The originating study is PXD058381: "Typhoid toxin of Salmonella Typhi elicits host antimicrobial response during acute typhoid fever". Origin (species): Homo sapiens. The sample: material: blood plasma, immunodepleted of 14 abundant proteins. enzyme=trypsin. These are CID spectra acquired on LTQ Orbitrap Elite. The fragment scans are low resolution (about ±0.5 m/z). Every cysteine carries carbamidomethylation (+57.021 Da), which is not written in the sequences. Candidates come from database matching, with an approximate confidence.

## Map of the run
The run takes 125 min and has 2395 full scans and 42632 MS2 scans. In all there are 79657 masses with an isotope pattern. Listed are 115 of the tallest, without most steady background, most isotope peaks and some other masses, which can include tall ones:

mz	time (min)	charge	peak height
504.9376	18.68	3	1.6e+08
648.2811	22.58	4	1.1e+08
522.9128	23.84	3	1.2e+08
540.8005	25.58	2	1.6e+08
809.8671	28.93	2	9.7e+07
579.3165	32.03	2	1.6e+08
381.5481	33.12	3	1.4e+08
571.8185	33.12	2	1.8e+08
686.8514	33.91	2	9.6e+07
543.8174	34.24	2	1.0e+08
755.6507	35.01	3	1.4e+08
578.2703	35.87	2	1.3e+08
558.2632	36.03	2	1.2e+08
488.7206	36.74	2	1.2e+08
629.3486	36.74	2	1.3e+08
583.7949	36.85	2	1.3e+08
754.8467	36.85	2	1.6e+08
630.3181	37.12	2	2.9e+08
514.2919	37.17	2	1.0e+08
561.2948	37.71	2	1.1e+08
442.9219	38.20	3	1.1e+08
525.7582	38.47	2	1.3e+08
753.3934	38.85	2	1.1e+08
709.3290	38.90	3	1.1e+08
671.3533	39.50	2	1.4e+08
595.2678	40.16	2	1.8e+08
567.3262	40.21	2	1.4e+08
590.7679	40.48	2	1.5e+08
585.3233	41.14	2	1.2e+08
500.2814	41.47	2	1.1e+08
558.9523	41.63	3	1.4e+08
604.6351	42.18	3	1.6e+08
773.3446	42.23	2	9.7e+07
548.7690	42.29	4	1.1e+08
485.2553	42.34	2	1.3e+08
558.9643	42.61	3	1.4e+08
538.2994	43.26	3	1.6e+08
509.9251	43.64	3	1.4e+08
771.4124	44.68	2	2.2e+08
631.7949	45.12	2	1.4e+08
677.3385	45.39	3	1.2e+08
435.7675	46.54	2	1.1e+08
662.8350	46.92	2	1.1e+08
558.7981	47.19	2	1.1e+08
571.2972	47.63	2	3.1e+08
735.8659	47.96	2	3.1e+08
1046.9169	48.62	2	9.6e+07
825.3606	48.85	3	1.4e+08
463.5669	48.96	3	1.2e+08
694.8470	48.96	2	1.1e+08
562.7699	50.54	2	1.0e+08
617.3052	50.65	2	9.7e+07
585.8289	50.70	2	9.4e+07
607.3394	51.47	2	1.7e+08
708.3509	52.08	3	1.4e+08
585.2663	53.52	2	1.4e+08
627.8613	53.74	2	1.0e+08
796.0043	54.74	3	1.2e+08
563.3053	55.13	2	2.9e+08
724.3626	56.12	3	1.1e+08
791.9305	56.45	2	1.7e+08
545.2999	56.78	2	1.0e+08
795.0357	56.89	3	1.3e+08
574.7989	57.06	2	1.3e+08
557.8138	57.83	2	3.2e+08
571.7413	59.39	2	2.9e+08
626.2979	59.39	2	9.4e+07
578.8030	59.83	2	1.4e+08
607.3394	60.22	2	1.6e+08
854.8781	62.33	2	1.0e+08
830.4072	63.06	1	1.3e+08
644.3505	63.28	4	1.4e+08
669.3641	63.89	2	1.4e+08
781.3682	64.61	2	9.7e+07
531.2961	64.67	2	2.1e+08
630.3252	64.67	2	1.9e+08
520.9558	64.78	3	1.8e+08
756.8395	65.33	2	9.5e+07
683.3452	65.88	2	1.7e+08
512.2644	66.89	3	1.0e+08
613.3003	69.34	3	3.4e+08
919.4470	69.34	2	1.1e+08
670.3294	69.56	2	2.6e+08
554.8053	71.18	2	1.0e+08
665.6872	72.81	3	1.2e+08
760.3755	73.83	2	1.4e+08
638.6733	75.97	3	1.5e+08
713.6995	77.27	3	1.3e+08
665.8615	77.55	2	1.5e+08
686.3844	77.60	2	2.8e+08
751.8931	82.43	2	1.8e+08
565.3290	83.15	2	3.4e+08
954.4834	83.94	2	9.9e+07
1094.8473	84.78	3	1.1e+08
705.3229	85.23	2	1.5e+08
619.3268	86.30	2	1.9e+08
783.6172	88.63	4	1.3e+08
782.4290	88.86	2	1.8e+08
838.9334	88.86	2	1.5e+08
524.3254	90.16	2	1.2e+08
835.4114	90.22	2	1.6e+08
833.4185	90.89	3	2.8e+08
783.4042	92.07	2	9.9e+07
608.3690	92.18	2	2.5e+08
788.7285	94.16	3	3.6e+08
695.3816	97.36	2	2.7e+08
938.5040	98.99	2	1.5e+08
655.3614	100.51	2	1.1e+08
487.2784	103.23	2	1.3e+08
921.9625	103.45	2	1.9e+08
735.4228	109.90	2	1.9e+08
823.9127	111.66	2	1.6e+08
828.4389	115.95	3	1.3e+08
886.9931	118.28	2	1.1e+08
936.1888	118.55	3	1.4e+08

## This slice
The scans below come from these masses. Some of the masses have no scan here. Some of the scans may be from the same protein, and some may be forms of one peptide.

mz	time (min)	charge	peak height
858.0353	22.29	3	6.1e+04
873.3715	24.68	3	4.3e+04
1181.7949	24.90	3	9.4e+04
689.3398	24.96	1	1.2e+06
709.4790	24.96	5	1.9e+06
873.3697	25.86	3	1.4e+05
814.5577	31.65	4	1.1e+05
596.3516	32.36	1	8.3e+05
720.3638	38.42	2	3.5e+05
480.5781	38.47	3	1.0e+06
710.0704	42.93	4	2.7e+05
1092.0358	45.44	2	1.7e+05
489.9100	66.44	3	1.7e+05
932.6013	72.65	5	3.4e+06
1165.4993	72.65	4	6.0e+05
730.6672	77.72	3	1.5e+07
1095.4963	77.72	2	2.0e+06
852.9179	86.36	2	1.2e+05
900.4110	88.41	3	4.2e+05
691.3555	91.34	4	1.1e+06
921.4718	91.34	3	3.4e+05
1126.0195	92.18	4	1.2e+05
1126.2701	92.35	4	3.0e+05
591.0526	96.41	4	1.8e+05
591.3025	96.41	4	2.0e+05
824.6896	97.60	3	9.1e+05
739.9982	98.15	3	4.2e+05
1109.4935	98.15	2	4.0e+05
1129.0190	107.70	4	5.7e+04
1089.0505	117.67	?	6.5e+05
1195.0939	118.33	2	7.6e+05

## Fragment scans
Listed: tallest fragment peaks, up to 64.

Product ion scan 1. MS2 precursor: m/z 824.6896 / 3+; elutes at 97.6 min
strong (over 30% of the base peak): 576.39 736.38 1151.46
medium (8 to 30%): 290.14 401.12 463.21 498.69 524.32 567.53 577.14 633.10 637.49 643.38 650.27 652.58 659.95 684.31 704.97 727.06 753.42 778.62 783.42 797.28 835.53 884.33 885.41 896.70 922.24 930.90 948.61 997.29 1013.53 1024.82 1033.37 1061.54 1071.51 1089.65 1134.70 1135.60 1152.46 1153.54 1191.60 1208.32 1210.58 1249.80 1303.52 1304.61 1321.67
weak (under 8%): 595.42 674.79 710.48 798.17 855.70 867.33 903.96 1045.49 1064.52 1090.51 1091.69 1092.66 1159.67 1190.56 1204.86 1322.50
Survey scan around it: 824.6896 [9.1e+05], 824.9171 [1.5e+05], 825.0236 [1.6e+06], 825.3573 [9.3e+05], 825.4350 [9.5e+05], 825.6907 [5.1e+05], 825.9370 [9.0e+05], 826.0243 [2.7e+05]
Peak identities: [(290.14, "y2"), (401.12, "y3-H2O"), (463.21, "b4-H2O"), (576.39, "y10²⁺"), (633.10, "y11²⁺ or y5-NH3"), (650.27, "y5"), (652.58, "b12-H2O²⁺"), (704.97, "y13²⁺"), (778.62, "y14²⁺"), (797.28, "y6"), (798.17, "y6 M+1"), (867.33, "y7-NH3"), (884.33, "y7"), (885.41, "y7 M+1"), (997.29, "y8"), (1064.52, "b9"), (1089.65, "y20²⁺"), (1151.46, "y10"), (1152.46, "y10 M+1"), (1190.56, "b11-H2O"), (1208.32, "b11"), (1321.67, "b12"), (1322.50, "b12 M+1")]
Interpretation: MYSVN[+0.9840]GYTFGSLPGLSM[+15.9949]CAEDR
Certainty: leaning
Runners-up: nothing close
Source protein: Ceruloplasmin (CP, P00450), if the peptide is right

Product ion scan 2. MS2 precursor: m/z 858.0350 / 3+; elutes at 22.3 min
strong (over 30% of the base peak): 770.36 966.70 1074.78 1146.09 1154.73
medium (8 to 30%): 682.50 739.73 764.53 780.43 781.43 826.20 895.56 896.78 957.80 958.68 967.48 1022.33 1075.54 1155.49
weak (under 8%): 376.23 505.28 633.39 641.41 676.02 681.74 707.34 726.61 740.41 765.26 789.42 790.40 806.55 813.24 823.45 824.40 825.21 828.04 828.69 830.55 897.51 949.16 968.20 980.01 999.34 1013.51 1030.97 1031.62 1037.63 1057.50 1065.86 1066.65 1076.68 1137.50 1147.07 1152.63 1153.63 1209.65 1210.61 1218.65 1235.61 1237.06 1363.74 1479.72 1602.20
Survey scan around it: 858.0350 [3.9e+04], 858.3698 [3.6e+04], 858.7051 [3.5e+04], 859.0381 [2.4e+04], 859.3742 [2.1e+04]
Peak identities: [(376.23, "y3"), (505.28, "y4"), (633.39, "y5"), (641.41, "b5"), (682.50, "y11²⁺"), (739.73, "y12²⁺"), (770.36, "y19³⁺"), (780.43, "y6"), (781.43, "y6 M+1"), (789.42, "y13²⁺"), (895.56, "y7"), (957.80, "y16-H2O²⁺"), (966.70, "y16²⁺"), (1022.33, "y17-H2O²⁺"), (1030.97, "y17²⁺"), (1074.78, "y18²⁺"), (1154.73, "y19²⁺"), (1209.65, "b10"), (1235.61, "y10"), (1363.74, "y11")]
Interpretation: TYCSEPEKVDKD[-18.0106]NEDFQESNR
Certainty: tentative
Runners-up: TYCSEPEKVDKDNE[-18.0106]DFQESNR - doubtful; TYCSEPEKVDKDNED[-18.0106]FQESNR - doubtful
Too few site-determining ions to place the modification firmly.
Source protein: Ceruloplasmin (CP, P00450)

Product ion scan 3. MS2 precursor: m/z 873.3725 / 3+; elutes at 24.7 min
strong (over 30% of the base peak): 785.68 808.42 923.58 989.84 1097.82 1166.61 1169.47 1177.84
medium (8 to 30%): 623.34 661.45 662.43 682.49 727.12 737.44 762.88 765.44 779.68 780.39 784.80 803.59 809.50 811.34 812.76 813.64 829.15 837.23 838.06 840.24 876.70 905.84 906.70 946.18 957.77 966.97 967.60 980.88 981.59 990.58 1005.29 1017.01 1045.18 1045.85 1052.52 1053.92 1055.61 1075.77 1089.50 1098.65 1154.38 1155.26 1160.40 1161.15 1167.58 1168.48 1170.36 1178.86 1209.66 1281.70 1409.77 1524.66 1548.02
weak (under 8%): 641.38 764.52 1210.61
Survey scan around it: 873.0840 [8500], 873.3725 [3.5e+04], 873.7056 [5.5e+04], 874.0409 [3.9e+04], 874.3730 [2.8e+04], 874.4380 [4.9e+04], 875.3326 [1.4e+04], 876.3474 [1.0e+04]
Peak identities: [(623.34, "b5-H2O"), (661.45, "y5"), (727.12, "b12²⁺"), (762.88, "y12²⁺"), (785.68, "y19³⁺"), (808.42, "y6"), (809.50, "y6 M+1"), (812.76, "y13²⁺"), (876.70, "y14²⁺"), (905.84, "b15²⁺"), (923.58, "y7"), (989.84, "y16²⁺"), (1052.52, "y8"), (1053.92, "y17²⁺"), (1097.82, "y18²⁺"), (1166.61, "y9"), (1167.58, "y9 M+1"), (1177.84, "y19²⁺"), (1209.66, "b10"), (1210.61, "b10 M+1"), (1281.70, "y10"), (1409.77, "y11"), (1524.66, "y12")]
Interpretation: TYCSEPEKVDKDNEDFQES[+27.9949]NR
Certainty: leaning
Runners-up: nothing close
Source protein: Ceruloplasmin (CP, P00450), if the peptide is right

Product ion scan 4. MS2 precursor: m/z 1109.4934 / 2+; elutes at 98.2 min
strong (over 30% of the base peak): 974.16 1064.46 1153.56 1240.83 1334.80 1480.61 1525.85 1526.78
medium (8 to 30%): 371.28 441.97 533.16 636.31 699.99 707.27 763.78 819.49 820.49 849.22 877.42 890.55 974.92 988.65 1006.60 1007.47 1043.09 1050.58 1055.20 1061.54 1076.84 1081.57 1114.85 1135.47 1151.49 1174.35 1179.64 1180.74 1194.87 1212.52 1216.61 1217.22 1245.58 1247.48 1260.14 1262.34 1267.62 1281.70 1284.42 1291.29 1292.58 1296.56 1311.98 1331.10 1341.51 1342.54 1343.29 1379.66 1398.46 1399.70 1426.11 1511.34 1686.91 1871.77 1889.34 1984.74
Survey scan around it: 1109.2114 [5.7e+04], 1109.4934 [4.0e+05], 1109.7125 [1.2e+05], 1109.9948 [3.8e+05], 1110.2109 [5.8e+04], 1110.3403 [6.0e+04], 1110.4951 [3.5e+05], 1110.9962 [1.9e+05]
Peak identities: [(533.16, "b4"), (636.31, "y5"), (699.99, "b11²⁺"), (707.27, "y6"), (820.49, "y7"), (877.42, "y8"), (1006.60, "y9 or y17-H2O²⁺"), (1135.47, "y10-H2O"), (1153.56, "y10"), (1212.52, "b9"), (1281.70, "y11"), (1341.51, "b10"), (1342.54, "b10 M+1"), (1398.46, "b11"), (1525.85, "y13"), (1526.78, "y13 M+1"), (1871.77, "b15"), (1984.74, "b16")]
Interpretation: [+27.9949]-CLCACPFKFEGIACEISK
Certainty: fairly confident
Runners-up: nothing close
Source protein: Complement component C9 (C9, P02748)

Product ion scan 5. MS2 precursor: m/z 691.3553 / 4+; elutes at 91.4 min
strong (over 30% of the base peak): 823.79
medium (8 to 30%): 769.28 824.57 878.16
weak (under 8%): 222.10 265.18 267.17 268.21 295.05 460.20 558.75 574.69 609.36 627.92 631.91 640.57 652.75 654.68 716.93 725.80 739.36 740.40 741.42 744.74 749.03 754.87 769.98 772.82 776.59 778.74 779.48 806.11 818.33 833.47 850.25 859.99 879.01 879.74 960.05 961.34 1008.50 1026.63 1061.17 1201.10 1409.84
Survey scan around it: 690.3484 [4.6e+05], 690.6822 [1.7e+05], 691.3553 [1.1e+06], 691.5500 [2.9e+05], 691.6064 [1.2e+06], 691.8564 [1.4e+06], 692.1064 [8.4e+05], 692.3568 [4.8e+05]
Peak identities: [(267.17, "a2"), (609.36, "y11²⁺"), (640.57, "y17³⁺"), (740.40, "y20³⁺"), (769.28, "y21³⁺"), (823.79, "b14²⁺ or y22³⁺"), (833.47, "y7"), (878.16, "y23³⁺"), (960.05, "y17²⁺")]
Interpretation: MYYSAVEPTKDIFTGLIGPMKICK
Certainty: fairly confident
Runners-up: nothing close
Source protein: Ceruloplasmin (CP, P00450)

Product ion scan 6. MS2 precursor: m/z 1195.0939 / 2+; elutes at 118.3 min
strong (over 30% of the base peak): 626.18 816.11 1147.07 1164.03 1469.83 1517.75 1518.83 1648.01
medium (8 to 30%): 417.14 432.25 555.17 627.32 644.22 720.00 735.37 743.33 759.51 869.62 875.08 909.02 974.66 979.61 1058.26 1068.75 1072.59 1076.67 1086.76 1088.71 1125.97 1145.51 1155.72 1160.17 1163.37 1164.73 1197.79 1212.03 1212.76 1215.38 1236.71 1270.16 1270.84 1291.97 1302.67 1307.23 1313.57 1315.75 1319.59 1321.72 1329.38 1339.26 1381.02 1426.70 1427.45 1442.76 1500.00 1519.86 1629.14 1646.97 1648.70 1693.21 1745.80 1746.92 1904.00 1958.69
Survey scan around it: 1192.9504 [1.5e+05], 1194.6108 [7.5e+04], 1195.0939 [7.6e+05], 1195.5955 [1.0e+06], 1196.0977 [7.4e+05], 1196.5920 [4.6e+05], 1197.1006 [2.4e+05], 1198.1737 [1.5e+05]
Peak identities: [(432.25, "y4"), (555.17, "b4-H2O"), (626.18, "b5-H2O"), (627.32, "b5-H2O M+1"), (644.22, "b5"), (743.33, "b6"), (759.51, "y14²⁺"), (816.11, "y8"), (909.02, "y17²⁺"), (979.61, "b17²⁺"), (1076.67, "y10"), (1302.67, "y12-NH3"), (1313.57, "b11"), (1319.59, "y12"), (1426.70, "b12"), (1517.75, "y14"), (1518.83, "y14 M+1"), (1646.97, "y15"), (1745.80, "y16"), (1746.92, "y16 M+1"), (1904.00, "y18")]
Interpretation: [+27.9949]-MYYSAVEPTKDIFTGLIGPMK
Certainty: leaning
Runners-up: nothing close
Source protein: Ceruloplasmin (CP, P00450), if the peptide is right

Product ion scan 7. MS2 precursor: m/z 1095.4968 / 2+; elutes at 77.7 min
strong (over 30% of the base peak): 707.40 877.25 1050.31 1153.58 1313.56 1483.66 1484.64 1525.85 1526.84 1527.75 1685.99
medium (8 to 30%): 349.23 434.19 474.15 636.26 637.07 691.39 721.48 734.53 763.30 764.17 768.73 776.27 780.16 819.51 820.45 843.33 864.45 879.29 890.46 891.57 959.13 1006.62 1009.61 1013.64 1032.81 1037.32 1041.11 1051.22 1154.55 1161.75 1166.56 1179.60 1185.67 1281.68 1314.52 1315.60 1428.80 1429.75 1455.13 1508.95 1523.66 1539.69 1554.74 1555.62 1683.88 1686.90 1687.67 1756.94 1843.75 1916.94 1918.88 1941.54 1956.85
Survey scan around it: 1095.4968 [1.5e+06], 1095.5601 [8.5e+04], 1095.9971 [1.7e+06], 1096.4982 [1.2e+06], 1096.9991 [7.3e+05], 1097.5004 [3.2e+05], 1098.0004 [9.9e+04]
Against scan 4, this peptide measures about 27.99 Da lighter. Recurring here: scan 4's y5, y6, y7, y10, y11 and y13. Moved by the same mass: that scan's b10 to 1313.56, b15 to 1843.75, b16 to 1956.85.
Peak identities: [(434.19, "b3"), (636.26, "y5"), (707.40, "y6"), (820.45, "y7"), (959.13, "y16²⁺"), (1006.62, "y9 or y17-H2O²⁺"), (1037.32, "b8"), (1153.58, "y10"), (1154.55, "y10 M+1"), (1166.56, "b9-H2O"), (1281.68, "y11"), (1313.56, "b10"), (1314.52, "b10 M+1"), (1428.80, "y12"), (1429.75, "y12 M+1"), (1483.66, "b12"), (1484.64, "b12 M+1"), (1525.85, "y13"), (1526.84, "y13 M+1"), (1554.74, "b13"), (1685.99, "y14"), (1686.90, "y14 M+1"), (1756.94, "y15"), (1843.75, "b15"), (1916.94, "y16"), (1956.85, "b16")]
Interpretation: CLCACPFKFEGIACEISK
Certainty: confident
Runners-up: nothing close
Source protein: Complement component C9 (C9, P02748)

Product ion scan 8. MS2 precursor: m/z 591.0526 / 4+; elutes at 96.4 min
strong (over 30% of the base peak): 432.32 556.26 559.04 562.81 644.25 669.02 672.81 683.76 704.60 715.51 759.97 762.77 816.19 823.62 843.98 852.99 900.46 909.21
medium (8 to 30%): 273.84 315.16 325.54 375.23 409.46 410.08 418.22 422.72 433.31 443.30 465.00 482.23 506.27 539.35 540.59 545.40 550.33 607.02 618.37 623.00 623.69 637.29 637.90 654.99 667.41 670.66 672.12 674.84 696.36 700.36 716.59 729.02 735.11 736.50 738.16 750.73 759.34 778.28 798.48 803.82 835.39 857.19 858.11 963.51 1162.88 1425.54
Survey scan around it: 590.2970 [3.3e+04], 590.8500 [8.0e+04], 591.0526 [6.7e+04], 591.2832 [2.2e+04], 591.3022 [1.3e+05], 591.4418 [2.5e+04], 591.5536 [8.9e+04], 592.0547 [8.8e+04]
Peak identities: [(375.23, "y3"), (432.32, "y4"), (545.40, "y5"), (715.51, "y7"), (750.73, "y14-H2O²⁺"), (759.34, "y14²⁺"), (798.48, "y8-H2O"), (909.21, "y17²⁺ or b16²⁺"), (963.51, "y9")]
Interpretation: MYYSAVEPTKDIFTGLIGPMK
Certainty: fairly confident
Runners-up: nothing close
Source protein: Ceruloplasmin (CP, P00450)

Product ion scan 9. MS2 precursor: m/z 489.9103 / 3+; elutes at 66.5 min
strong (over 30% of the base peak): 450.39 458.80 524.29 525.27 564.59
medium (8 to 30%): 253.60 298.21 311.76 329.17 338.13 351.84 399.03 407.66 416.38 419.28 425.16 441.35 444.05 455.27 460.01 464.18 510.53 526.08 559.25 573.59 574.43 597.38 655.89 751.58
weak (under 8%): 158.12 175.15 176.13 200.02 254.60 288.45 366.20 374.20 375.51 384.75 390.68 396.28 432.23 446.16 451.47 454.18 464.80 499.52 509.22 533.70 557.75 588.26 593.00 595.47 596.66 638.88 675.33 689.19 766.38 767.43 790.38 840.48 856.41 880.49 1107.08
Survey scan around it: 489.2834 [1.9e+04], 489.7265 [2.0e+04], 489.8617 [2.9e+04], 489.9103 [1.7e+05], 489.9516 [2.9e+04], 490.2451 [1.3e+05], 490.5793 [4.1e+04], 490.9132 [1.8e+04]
Peak identities: [(158.12, "y1-NH3"), (175.15, "y1"), (176.13, "b1"), (338.13, "y2"), (351.84, "b5²⁺"), (407.66, "b6-NH3²⁺ or b6-H2O²⁺"), (416.38, "b6²⁺"), (464.18, "b7-NH3²⁺ or b7-H2O²⁺"), (524.29, "y3"), (525.27, "y3 M+1"), (564.59, "y8-H2O²⁺"), (573.59, "y8²⁺"), (588.26, "b4"), (766.38, "y5"), (880.49, "y6")]
Interpretation: [+27.9949]-FFHKNEIWYR
Certainty: fairly confident
Runners-up: nothing close
Source protein: Coagulation factor XII (F12, P00748)

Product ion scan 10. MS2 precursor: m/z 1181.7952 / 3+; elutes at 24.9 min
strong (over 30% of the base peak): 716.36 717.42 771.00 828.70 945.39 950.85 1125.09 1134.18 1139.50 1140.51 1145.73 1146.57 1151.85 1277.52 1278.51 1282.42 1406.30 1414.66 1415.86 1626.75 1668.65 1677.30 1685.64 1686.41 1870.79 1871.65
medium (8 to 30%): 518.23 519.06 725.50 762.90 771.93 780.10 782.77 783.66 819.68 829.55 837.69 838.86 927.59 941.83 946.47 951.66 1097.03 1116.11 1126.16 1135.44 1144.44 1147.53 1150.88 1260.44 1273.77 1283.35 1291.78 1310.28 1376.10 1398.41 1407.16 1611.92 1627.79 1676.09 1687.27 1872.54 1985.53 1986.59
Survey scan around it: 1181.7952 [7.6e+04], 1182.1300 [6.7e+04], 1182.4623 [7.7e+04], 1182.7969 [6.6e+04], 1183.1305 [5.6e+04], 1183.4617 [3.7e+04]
Peak identities: [(716.36, "b6"), (780.10, "y12²⁺"), (837.69, "y13²⁺"), (945.39, "b8"), (946.47, "b8 M+1"), (1134.18, "y18²⁺"), (1144.44, "b10-H2O or y28³⁺"), (1260.44, "b11-NH3"), (1277.52, "b11"), (1414.66, "y23²⁺"), (1626.75, "b14"), (1676.09, "b28-H2O²⁺"), (1870.79, "b16"), (1871.65, "b16 M+1")]
Interpretation: LRCNGDNDCGDFSDEDDCESEPRPPCRDR
Certainty: fairly confident
Runners-up: nothing close
Source protein: Complement component C9 (C9, P02748)

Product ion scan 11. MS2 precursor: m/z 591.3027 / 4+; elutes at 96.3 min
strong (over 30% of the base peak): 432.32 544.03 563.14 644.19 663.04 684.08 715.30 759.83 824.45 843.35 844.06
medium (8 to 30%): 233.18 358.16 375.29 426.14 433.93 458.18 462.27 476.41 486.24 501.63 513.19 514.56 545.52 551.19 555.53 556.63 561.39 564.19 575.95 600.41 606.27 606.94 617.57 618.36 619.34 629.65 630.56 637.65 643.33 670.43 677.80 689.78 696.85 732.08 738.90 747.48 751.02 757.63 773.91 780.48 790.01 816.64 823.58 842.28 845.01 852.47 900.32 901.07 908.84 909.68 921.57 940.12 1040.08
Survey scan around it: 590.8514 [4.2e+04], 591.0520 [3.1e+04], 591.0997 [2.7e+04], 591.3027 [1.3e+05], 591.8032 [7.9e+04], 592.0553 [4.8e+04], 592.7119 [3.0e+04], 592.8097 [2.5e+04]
Peak identities: [(375.29, "y3"), (432.32, "y4"), (458.18, "b3"), (545.52, "y5"), (643.33, "b11²⁺"), (715.30, "b6 or y7"), (759.83, "y14²⁺"), (816.64, "y8"), (852.47, "b15²⁺")]
Interpretation: MYYSAVEPTKDIFTGLIGPMK via the M+1 peak
Certainty: confident
Runners-up: nothing close
Source protein: Ceruloplasmin (CP, P00450)

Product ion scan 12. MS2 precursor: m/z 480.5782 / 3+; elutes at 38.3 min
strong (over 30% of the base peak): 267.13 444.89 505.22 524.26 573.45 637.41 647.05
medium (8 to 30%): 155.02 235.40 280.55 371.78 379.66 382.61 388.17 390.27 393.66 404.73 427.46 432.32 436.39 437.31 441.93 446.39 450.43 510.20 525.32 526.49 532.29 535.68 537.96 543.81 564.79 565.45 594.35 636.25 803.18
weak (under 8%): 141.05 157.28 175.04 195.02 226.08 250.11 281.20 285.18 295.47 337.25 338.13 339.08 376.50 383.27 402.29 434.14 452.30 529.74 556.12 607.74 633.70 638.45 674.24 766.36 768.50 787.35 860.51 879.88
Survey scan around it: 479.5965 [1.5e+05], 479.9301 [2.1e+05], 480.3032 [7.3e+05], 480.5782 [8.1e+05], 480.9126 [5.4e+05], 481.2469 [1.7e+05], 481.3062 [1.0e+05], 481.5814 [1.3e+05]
Relative to scan 9, this peptide measures about 28.00 Da lighter. Shared peaks include that scan's y1, y2, y3, y5 and y8²⁺. Moved by the same mass, divided by the ion's charge: scan 9's b6²⁺ to 402.29.
Peak identities: [(175.04, "y1"), (267.13, "a2"), (280.55, "b4²⁺"), (338.13, "y2"), (382.61, "y8³⁺"), (402.29, "b6²⁺"), (505.22, "y7²⁺"), (524.26, "y3"), (525.32, "y3 M+1"), (532.29, "a4"), (573.45, "y8²⁺"), (637.41, "y4"), (638.45, "y4 M+1"), (647.05, "y9²⁺"), (674.24, "b5"), (766.36, "y5")]
Interpretation: FFHKNEIWYR
Certainty: confident
Runners-up: nothing close
Source protein: Coagulation factor XII (F12, P00748)

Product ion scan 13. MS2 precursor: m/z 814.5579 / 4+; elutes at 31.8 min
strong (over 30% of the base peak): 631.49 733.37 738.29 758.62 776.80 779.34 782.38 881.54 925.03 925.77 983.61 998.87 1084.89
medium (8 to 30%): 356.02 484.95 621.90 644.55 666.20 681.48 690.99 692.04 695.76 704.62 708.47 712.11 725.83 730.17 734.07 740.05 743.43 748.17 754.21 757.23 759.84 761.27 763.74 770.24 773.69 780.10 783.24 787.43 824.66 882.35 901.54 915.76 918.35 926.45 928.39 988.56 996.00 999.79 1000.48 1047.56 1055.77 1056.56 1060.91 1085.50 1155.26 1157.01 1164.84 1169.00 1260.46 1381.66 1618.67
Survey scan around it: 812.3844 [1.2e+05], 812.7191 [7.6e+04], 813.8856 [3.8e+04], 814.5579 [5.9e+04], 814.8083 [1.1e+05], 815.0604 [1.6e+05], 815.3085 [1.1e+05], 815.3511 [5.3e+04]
Peak identities: [(644.55, "y10²⁺"), (666.20, "y16³⁺"), (704.62, "y17³⁺ or b12²⁺"), (748.17, "b13²⁺"), (776.80, "y19³⁺"), (782.38, "y6"), (881.54, "y14²⁺"), (918.35, "b16-H2O²⁺"), (925.03, "y15²⁺"), (928.39, "b8"), (998.87, "y16²⁺"), (1055.77, "y17²⁺ or b18-H2O²⁺"), (1084.89, "y18²⁺"), (1260.46, "b11")]
Interpretation: LRCN[-17.0265]GDNDCGDFSDEDDCESEPRPPCR
Certainty: doubtful
Runners-up: LRCNGDN[-17.0265]DCGDFSDEDDCESEPRPPCR - doubtful
Too few site-determining ions to place the modification firmly.
Source protein: Complement component C9 (C9, P02748), if the peptide is right

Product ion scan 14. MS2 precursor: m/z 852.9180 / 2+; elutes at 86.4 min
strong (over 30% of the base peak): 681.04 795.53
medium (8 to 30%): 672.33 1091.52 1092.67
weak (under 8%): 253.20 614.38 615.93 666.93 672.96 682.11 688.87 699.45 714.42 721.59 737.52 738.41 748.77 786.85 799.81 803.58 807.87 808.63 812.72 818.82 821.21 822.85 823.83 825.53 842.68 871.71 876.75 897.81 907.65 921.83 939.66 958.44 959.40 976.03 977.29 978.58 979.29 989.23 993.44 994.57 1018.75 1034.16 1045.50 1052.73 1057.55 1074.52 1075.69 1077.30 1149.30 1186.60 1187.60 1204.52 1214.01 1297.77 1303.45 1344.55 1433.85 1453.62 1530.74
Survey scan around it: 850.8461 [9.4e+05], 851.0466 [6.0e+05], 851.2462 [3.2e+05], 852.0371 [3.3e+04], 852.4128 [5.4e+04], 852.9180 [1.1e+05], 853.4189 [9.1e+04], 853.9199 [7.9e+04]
Peak identities: [(614.38, "b5"), (672.33, "y10-NH3²⁺ or y10-H2O²⁺"), (681.04, "y10²⁺"), (795.53, "y12²⁺"), (1057.55, "b8"), (1074.52, "y8-NH3"), (1091.52, "y8"), (1092.67, "y8 M+1"), (1186.60, "b9-H2O"), (1204.52, "b9"), (1303.45, "b10"), (1530.74, "b12")]
Interpretation: DNDIRPWCFVLNR
Certainty: confident
Runners-up: nothing close
Source protein: Coagulation factor XII (F12, P00748)

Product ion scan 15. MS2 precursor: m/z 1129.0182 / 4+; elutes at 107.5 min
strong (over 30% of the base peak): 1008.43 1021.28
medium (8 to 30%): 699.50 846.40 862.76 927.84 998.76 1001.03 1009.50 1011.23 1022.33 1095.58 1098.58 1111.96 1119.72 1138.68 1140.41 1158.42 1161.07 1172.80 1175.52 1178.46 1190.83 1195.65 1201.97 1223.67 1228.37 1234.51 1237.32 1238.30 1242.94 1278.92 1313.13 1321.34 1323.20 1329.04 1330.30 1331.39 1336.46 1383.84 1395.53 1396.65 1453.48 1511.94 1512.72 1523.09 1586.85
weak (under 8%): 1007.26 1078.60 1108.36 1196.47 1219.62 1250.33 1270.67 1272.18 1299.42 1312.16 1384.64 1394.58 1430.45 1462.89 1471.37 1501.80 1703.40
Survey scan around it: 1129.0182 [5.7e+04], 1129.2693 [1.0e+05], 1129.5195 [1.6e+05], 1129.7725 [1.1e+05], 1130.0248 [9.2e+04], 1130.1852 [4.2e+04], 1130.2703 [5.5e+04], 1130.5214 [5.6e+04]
Peak identities: [(699.50, "b6"), (846.40, "b7"), (862.76, "b15²⁺"), (1008.43, "y26-H2O³⁺"), (1009.50, "y9"), (1021.28, "b17²⁺"), (1223.67, "y11"), (1237.32, "y22²⁺"), (1270.67, "b22²⁺"), (1312.16, "b23-H2O²⁺"), (1321.34, "b23²⁺ or y23-H2O²⁺"), (1330.30, "y23²⁺"), (1394.58, "b24²⁺"), (1395.53, "y24²⁺"), (1512.72, "y13"), (1586.85, "b14")]
Interpretation: [+27.9949]-RDTANLFPQTSLTLHMWPDTEGTFNVECLTTDHYTGGMK
Certainty: doubtful
Runners-up: nothing close
Source protein: Ceruloplasmin (CP, P00450), if the peptide is right

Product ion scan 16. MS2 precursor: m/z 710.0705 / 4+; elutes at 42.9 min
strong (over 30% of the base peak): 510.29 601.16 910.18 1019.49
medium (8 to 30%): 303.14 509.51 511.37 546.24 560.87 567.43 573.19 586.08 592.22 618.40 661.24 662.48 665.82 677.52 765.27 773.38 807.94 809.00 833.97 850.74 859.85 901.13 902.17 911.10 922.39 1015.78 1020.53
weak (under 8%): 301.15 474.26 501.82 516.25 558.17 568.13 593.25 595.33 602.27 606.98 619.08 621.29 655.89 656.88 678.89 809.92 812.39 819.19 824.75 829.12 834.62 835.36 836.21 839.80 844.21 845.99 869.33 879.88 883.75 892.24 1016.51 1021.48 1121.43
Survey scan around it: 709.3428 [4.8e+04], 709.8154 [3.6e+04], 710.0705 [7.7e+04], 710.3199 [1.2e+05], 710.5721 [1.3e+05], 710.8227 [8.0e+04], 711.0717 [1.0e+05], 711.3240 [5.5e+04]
Peak identities: [(303.14, "y2"), (510.29, "y8²⁺ or b4-NH3"), (546.24, "y4"), (560.87, "y9²⁺"), (601.16, "b16-H2O³⁺"), (661.24, "y5"), (677.52, "b18³⁺"), (773.38, "b13²⁺"), (809.00, "b14²⁺"), (901.13, "b16-H2O²⁺"), (910.18, "b16²⁺"), (922.39, "y7"), (1015.78, "b18²⁺"), (1019.49, "y8"), (1020.53, "y8 M+1")]
Interpretation: CTHKGRPGPQ[-17.0265]PWCATTPNFDQDQR
Certainty: doubtful
Runners-up: nothing close
Source protein: Coagulation factor XII (F12, P00748), if the peptide is right

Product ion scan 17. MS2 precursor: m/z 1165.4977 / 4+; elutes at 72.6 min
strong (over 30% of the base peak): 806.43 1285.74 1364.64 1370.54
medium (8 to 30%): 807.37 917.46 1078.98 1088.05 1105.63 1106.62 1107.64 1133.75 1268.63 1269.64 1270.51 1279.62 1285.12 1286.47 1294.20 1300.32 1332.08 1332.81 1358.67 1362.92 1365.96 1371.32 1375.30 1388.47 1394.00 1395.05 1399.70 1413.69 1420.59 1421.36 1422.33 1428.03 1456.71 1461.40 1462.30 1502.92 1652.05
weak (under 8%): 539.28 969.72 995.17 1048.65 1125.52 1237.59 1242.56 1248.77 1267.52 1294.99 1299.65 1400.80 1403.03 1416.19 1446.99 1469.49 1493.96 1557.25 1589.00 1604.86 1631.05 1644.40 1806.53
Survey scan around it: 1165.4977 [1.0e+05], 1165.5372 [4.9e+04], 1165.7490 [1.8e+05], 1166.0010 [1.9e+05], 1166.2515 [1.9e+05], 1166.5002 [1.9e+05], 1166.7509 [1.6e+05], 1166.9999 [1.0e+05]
Peak identities: [(539.28, "y4"), (806.43, "y7"), (807.37, "y7 M+1"), (917.46, "y8-NH3"), (1048.65, "y9"), (1105.63, "y10"), (1268.63, "y11"), (1269.64, "y11 M+1"), (1285.12, "b22-H2O²⁺"), (1294.20, "b22²⁺"), (1362.92, "b23²⁺"), (1394.00, "y36³⁺"), (1399.70, "y12"), (1400.80, "y12 M+1"), (1461.40, "y38³⁺"), (1469.49, "y25²⁺"), (1557.25, "b27²⁺"), (1631.05, "b28²⁺"), (1806.53, "b31²⁺")]
Interpretation: MFTTAPDQVDKEDEDFQESNKMHSMNGFMYGNQPGLTMCK
Certainty: fairly confident
Runners-up: nothing close
Source protein: Ceruloplasmin (CP, P00450)

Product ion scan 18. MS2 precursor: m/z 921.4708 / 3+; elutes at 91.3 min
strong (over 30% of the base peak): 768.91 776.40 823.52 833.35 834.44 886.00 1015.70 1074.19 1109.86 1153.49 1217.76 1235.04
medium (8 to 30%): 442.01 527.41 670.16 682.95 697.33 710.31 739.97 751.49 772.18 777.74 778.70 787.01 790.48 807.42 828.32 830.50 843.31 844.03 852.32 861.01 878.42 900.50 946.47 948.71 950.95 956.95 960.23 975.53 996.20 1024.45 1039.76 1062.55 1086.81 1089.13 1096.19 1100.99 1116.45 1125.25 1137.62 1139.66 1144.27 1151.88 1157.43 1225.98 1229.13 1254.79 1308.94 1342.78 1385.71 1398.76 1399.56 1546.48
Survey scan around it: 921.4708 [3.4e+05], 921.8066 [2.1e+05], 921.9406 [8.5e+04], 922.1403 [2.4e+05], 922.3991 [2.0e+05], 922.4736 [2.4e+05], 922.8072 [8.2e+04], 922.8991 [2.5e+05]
Relative to scan 8, the neutral mass is about 401.21 Da heavier. Moved by the same mass, divided by the ion's charge: scan 8's y3 to 776.40 (y6 here), y4 to 833.35 (y7 here), y5 to 946.47 (y8 here), y7 to 1116.45 (y10 here), y14²⁺ to 960.23 (y17²⁺ here).
Peak identities: [(682.95, "y12²⁺"), (697.33, "b6-H2O"), (776.40, "y6"), (823.52, "y22³⁺ or b14²⁺"), (833.35, "y7"), (834.44, "y7 M+1"), (852.32, "b15²⁺"), (861.01, "y15²⁺"), (946.47, "y8"), (960.23, "y17²⁺"), (1015.70, "y18-H2O²⁺"), (1024.45, "b9-H2O or y18²⁺"), (1074.19, "y19²⁺"), (1109.86, "y20²⁺"), (1116.45, "y10"), (1144.27, "y21-H2O²⁺"), (1153.49, "y21²⁺ or b10-NH3"), (1217.76, "y11"), (1229.13, "b22²⁺"), (1235.04, "y22²⁺"), (1308.94, "b23²⁺"), (1398.76, "b12")]
Interpretation: MYYSAVEPTKDIFTGLIGPMKICK
Certainty: confident
Runners-up: nothing close
Source protein: Ceruloplasmin (CP, P00450)

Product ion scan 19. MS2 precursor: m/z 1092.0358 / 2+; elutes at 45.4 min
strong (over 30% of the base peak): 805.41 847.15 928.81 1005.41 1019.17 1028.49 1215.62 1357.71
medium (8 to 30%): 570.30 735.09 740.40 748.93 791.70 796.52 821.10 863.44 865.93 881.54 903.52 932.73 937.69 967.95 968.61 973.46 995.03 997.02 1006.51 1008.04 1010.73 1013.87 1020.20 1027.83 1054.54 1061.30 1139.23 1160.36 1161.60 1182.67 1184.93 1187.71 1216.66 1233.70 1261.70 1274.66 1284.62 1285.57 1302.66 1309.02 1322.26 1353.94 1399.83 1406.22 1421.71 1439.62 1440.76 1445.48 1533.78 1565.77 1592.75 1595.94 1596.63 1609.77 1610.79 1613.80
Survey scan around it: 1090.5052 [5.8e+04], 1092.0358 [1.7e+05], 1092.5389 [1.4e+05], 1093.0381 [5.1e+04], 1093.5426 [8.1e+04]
Peak identities: [(570.30, "b5"), (805.41, "b14²⁺"), (863.44, "y7-H2O"), (881.54, "y7"), (903.52, "a8"), (928.81, "y15²⁺ or b16-H2O²⁺"), (968.61, "y8"), (1019.17, "b17²⁺"), (1215.62, "b10"), (1216.66, "b10 M+1"), (1284.62, "b11-H2O"), (1285.57, "b11-H2O M+1"), (1302.66, "b11"), (1421.71, "b12-H2O"), (1439.62, "b12"), (1440.76, "b12 M+1"), (1592.75, "b14-NH3"), (1609.77, "b14"), (1613.80, "y13")]
Interpretation: [+27.9949]-NLASRPYTFHSHGITYYK
Certainty: leaning
Runners-up: nothing close
Source protein: Ceruloplasmin (CP, P00450), if the peptide is right

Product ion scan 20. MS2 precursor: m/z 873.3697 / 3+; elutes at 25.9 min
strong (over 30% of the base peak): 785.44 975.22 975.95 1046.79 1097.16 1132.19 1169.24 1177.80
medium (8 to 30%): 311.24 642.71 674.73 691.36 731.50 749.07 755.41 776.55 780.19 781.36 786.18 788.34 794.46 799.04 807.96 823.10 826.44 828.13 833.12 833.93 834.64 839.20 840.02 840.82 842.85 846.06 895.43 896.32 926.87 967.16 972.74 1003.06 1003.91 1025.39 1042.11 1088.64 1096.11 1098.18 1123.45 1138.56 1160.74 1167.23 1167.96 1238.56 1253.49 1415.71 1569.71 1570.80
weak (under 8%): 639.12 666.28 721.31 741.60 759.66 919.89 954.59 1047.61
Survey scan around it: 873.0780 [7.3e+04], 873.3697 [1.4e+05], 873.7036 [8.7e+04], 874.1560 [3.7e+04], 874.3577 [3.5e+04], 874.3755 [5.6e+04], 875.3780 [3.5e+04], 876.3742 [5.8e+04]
Peak identities: [(691.36, "y11²⁺"), (749.07, "y12²⁺"), (785.44, "y19³⁺"), (840.02, "y20³⁺"), (895.43, "y7 or b7"), (919.89, "b15²⁺"), (926.87, "y15²⁺"), (975.22, "y16²⁺"), (1088.64, "y18-H2O²⁺"), (1097.16, "y18²⁺"), (1138.56, "y9"), (1177.80, "y19²⁺"), (1253.49, "y10")]
Interpretation: TYCS[+27.9949]EPEKVDKDNEDFQESNR
Certainty: leaning
Runners-up: [+27.9949]-TYCSEPEKVDKDNEDFQESNR - doubtful
Too few site-determining ions to place the modification firmly.
Source protein: Ceruloplasmin (CP, P00450)

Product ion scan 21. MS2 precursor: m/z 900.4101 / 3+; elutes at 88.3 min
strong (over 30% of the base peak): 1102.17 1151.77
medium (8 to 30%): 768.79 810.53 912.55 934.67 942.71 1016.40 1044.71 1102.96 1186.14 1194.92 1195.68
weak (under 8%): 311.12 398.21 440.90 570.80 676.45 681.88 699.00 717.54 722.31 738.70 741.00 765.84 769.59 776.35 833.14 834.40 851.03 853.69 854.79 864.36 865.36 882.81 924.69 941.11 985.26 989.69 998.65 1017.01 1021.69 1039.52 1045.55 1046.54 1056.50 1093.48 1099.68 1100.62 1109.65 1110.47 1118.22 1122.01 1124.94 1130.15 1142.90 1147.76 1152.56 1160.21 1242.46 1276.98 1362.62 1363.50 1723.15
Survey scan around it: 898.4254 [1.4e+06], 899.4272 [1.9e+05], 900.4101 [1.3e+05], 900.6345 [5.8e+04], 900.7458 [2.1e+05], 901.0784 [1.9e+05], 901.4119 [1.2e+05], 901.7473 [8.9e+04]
Peak identities: [(311.12, "b2"), (398.21, "b3"), (681.88, "y12²⁺"), (717.54, "y6"), (738.70, "y13²⁺"), (810.53, "y15²⁺"), (934.67, "y17²⁺"), (1016.40, "y18²⁺"), (1044.71, "y19²⁺"), (1102.17, "y20²⁺"), (1151.77, "y21²⁺"), (1186.14, "y22-H2O²⁺"), (1194.92, "y22²⁺"), (1362.62, "y12")]
Interpretation: M[+15.9949]YSVN[+0.9840]GYTFGSLPGLSMCAEDRVK
Certainty: leaning
Runners-up: nothing close
Source protein: Ceruloplasmin (CP, P00450), if the peptide is right

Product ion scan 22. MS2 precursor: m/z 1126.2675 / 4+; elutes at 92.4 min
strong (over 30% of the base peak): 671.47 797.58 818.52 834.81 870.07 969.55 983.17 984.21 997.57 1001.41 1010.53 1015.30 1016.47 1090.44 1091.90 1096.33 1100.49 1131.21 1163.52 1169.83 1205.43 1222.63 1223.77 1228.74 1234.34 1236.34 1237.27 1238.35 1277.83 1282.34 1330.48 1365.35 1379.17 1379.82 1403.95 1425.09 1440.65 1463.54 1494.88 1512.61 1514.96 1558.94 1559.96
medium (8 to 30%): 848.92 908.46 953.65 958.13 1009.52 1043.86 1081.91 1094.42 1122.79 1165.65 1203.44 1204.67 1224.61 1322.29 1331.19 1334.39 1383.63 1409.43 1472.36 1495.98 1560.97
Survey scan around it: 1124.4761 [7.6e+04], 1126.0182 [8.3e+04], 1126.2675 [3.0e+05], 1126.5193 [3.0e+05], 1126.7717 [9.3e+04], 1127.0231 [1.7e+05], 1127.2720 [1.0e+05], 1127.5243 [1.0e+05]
Peak identities: [(671.47, "b6"), (818.52, "b7"), (848.92, "b15²⁺"), (908.46, "y8"), (1009.52, "y9"), (1015.30, "b17²⁺"), (1043.86, "b9"), (1122.79, "y20-H2O²⁺"), (1165.65, "b30³⁺"), (1223.77, "y11"), (1224.61, "y11 M+1"), (1236.34, "b21²⁺"), (1330.48, "y23²⁺"), (1383.63, "y12"), (1409.43, "b37³⁺"), (1512.61, "y13"), (1558.94, "b14"), (1559.96, "b14 M+1")]
Interpretation: RDTANLFPQTSLTLHM[+15.9949]WPDTEGTFN[+0.9840]VECLTTDHYTGGMK
Certainty: tentative
Runners-up: RDTANLFPQTSLTLHM[+15.9949]WPDTEGTFNVECLTTDHYTGGMK via the M+1 peak - doubtful
Source protein: Ceruloplasmin (CP, P00450), if the peptide is right

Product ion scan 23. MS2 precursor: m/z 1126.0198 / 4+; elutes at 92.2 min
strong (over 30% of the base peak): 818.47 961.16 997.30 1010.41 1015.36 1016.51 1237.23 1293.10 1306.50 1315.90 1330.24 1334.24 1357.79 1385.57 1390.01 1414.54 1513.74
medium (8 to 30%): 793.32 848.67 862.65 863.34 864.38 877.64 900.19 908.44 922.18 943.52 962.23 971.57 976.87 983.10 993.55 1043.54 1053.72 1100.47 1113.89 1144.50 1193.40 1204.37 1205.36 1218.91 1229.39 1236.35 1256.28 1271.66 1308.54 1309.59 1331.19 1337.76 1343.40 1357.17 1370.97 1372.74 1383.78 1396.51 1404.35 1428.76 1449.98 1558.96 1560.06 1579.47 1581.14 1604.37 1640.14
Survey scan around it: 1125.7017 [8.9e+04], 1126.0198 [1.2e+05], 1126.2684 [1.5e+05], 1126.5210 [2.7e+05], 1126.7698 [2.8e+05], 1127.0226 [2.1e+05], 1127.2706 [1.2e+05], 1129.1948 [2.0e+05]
Peak identities: [(793.32, "y7"), (818.47, "b7"), (848.67, "b15²⁺"), (908.44, "y8"), (922.18, "b16²⁺"), (997.30, "b26³⁺"), (1043.54, "b9"), (1144.50, "b10"), (1236.35, "b21²⁺"), (1237.23, "y22²⁺"), (1330.24, "y23²⁺"), (1390.01, "b36³⁺"), (1428.76, "b13-NH3"), (1558.96, "b14"), (1560.06, "b27²⁺"), (1579.47, "y27²⁺"), (1640.14, "b28²⁺")]
Interpretation: RDTANLFPQTSLTLHM[+15.9949]WPDTEGTFNVECLTTDHYTGGMK
Certainty: fairly confident
Runners-up: nothing close
Source protein: Ceruloplasmin (CP, P00450)

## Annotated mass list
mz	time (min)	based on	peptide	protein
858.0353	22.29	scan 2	TYCSEPEKVDKD[-18.0106]NEDFQESNR (site uncertain)	CP
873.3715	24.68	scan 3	TYCSEPEKVDKDNEDFQES[+27.9949]NR (uncertain)	CP, if the peptide is right
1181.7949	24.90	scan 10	LRCNGDNDCGDFSDEDDCESEPRPPCRDR	C9
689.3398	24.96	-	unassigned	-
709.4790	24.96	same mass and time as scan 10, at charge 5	LRCNGDNDCGDFSDEDDCESEPRPPCRDR	C9
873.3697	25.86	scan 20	TYCS[+27.9949]EPEKVDKDNEDFQESNR (site uncertain)	CP
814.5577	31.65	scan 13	LRCN[-17.0265]GDNDCGDFSDEDDCESEPRPPCR (only a guess)	C9, if the peptide is right
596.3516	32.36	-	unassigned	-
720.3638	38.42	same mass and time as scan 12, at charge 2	FFHKNEIWYR	F12
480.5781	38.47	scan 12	FFHKNEIWYR	F12
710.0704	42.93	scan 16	CTHKGRPGPQ[-17.0265]PWCATTPNFDQDQR (only a guess)	F12, if the peptide is right
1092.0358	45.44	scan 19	[+27.9949]-NLASRPYTFHSHGITYYK (uncertain)	CP, if the peptide is right
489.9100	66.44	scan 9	[+27.9949]-FFHKNEIWYR	F12
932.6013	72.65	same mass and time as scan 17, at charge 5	MFTTAPDQVDKEDEDFQESNKMHSMNGFMYGNQPGLTMCK	CP
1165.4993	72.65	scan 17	MFTTAPDQVDKEDEDFQESNKMHSMNGFMYGNQPGLTMCK	CP
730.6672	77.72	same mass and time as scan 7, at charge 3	CLCACPFKFEGIACEISK	C9
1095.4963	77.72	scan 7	CLCACPFKFEGIACEISK	C9
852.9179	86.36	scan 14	DNDIRPWCFVLNR	F12
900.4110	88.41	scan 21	M[+15.9949]YSVN[+0.9840]GYTFGSLPGLSMCAEDRVK (uncertain)	CP, if the peptide is right
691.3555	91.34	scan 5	MYYSAVEPTKDIFTGLIGPMKICK	CP
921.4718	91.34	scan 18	MYYSAVEPTKDIFTGLIGPMKICK	CP
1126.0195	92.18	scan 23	RDTANLFPQTSLTLHM[+15.9949]WPDTEGTFNVECLTTDHYTGGMK	CP
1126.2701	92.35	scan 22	RDTANLFPQTSLTLHM[+15.9949]WPDTEGTFN[+0.9840]VECLTTDHYTGGMK (uncertain)	CP, if the peptide is right
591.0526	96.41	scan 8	MYYSAVEPTKDIFTGLIGPMK	CP
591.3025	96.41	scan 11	MYYSAVEPTKDIFTGLIGPMK via the M+1 peak	CP
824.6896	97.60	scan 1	MYSVN[+0.9840]GYTFGSLPGLSM[+15.9949]CAEDR (uncertain)	CP, if the peptide is right
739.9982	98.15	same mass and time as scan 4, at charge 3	[+27.9949]-CLCACPFKFEGIACEISK	C9
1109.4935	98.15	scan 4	[+27.9949]-CLCACPFKFEGIACEISK	C9
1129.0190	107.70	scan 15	[+27.9949]-RDTANLFPQTSLTLHMWPDTEGTFNVECLTTDHYTGGMK (only a guess)	CP, if the peptide is right
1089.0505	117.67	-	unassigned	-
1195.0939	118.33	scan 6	[+27.9949]-MYYSAVEPTKDIFTGLIGPMK (uncertain)	CP, if the peptide is right

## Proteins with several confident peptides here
- Scans 2, 5, 8, 11, 17, 18, 20 and 23: 5 peptides of Ceruloplasmin (CP, P00450). These scans cover residues 238-258, 538-561, 599-638 and 672-710 of its 1065 residues. Scans 1, 3, 6, 15, 19, 21 and 22 may belong here too.
- Scans 4, 7 and 10: 2 peptides of Complement component C9 (C9, P02748). These scans cover residues 117-145 and 526-543 of its 559 residues. Scan 13 may belong here too.
- Scans 9, 12 and 14: 2 peptides of Coagulation factor XII (F12, P00748). These scans cover residues 143-152 and 270-282 of its 615 residues. Scan 16 may belong here too.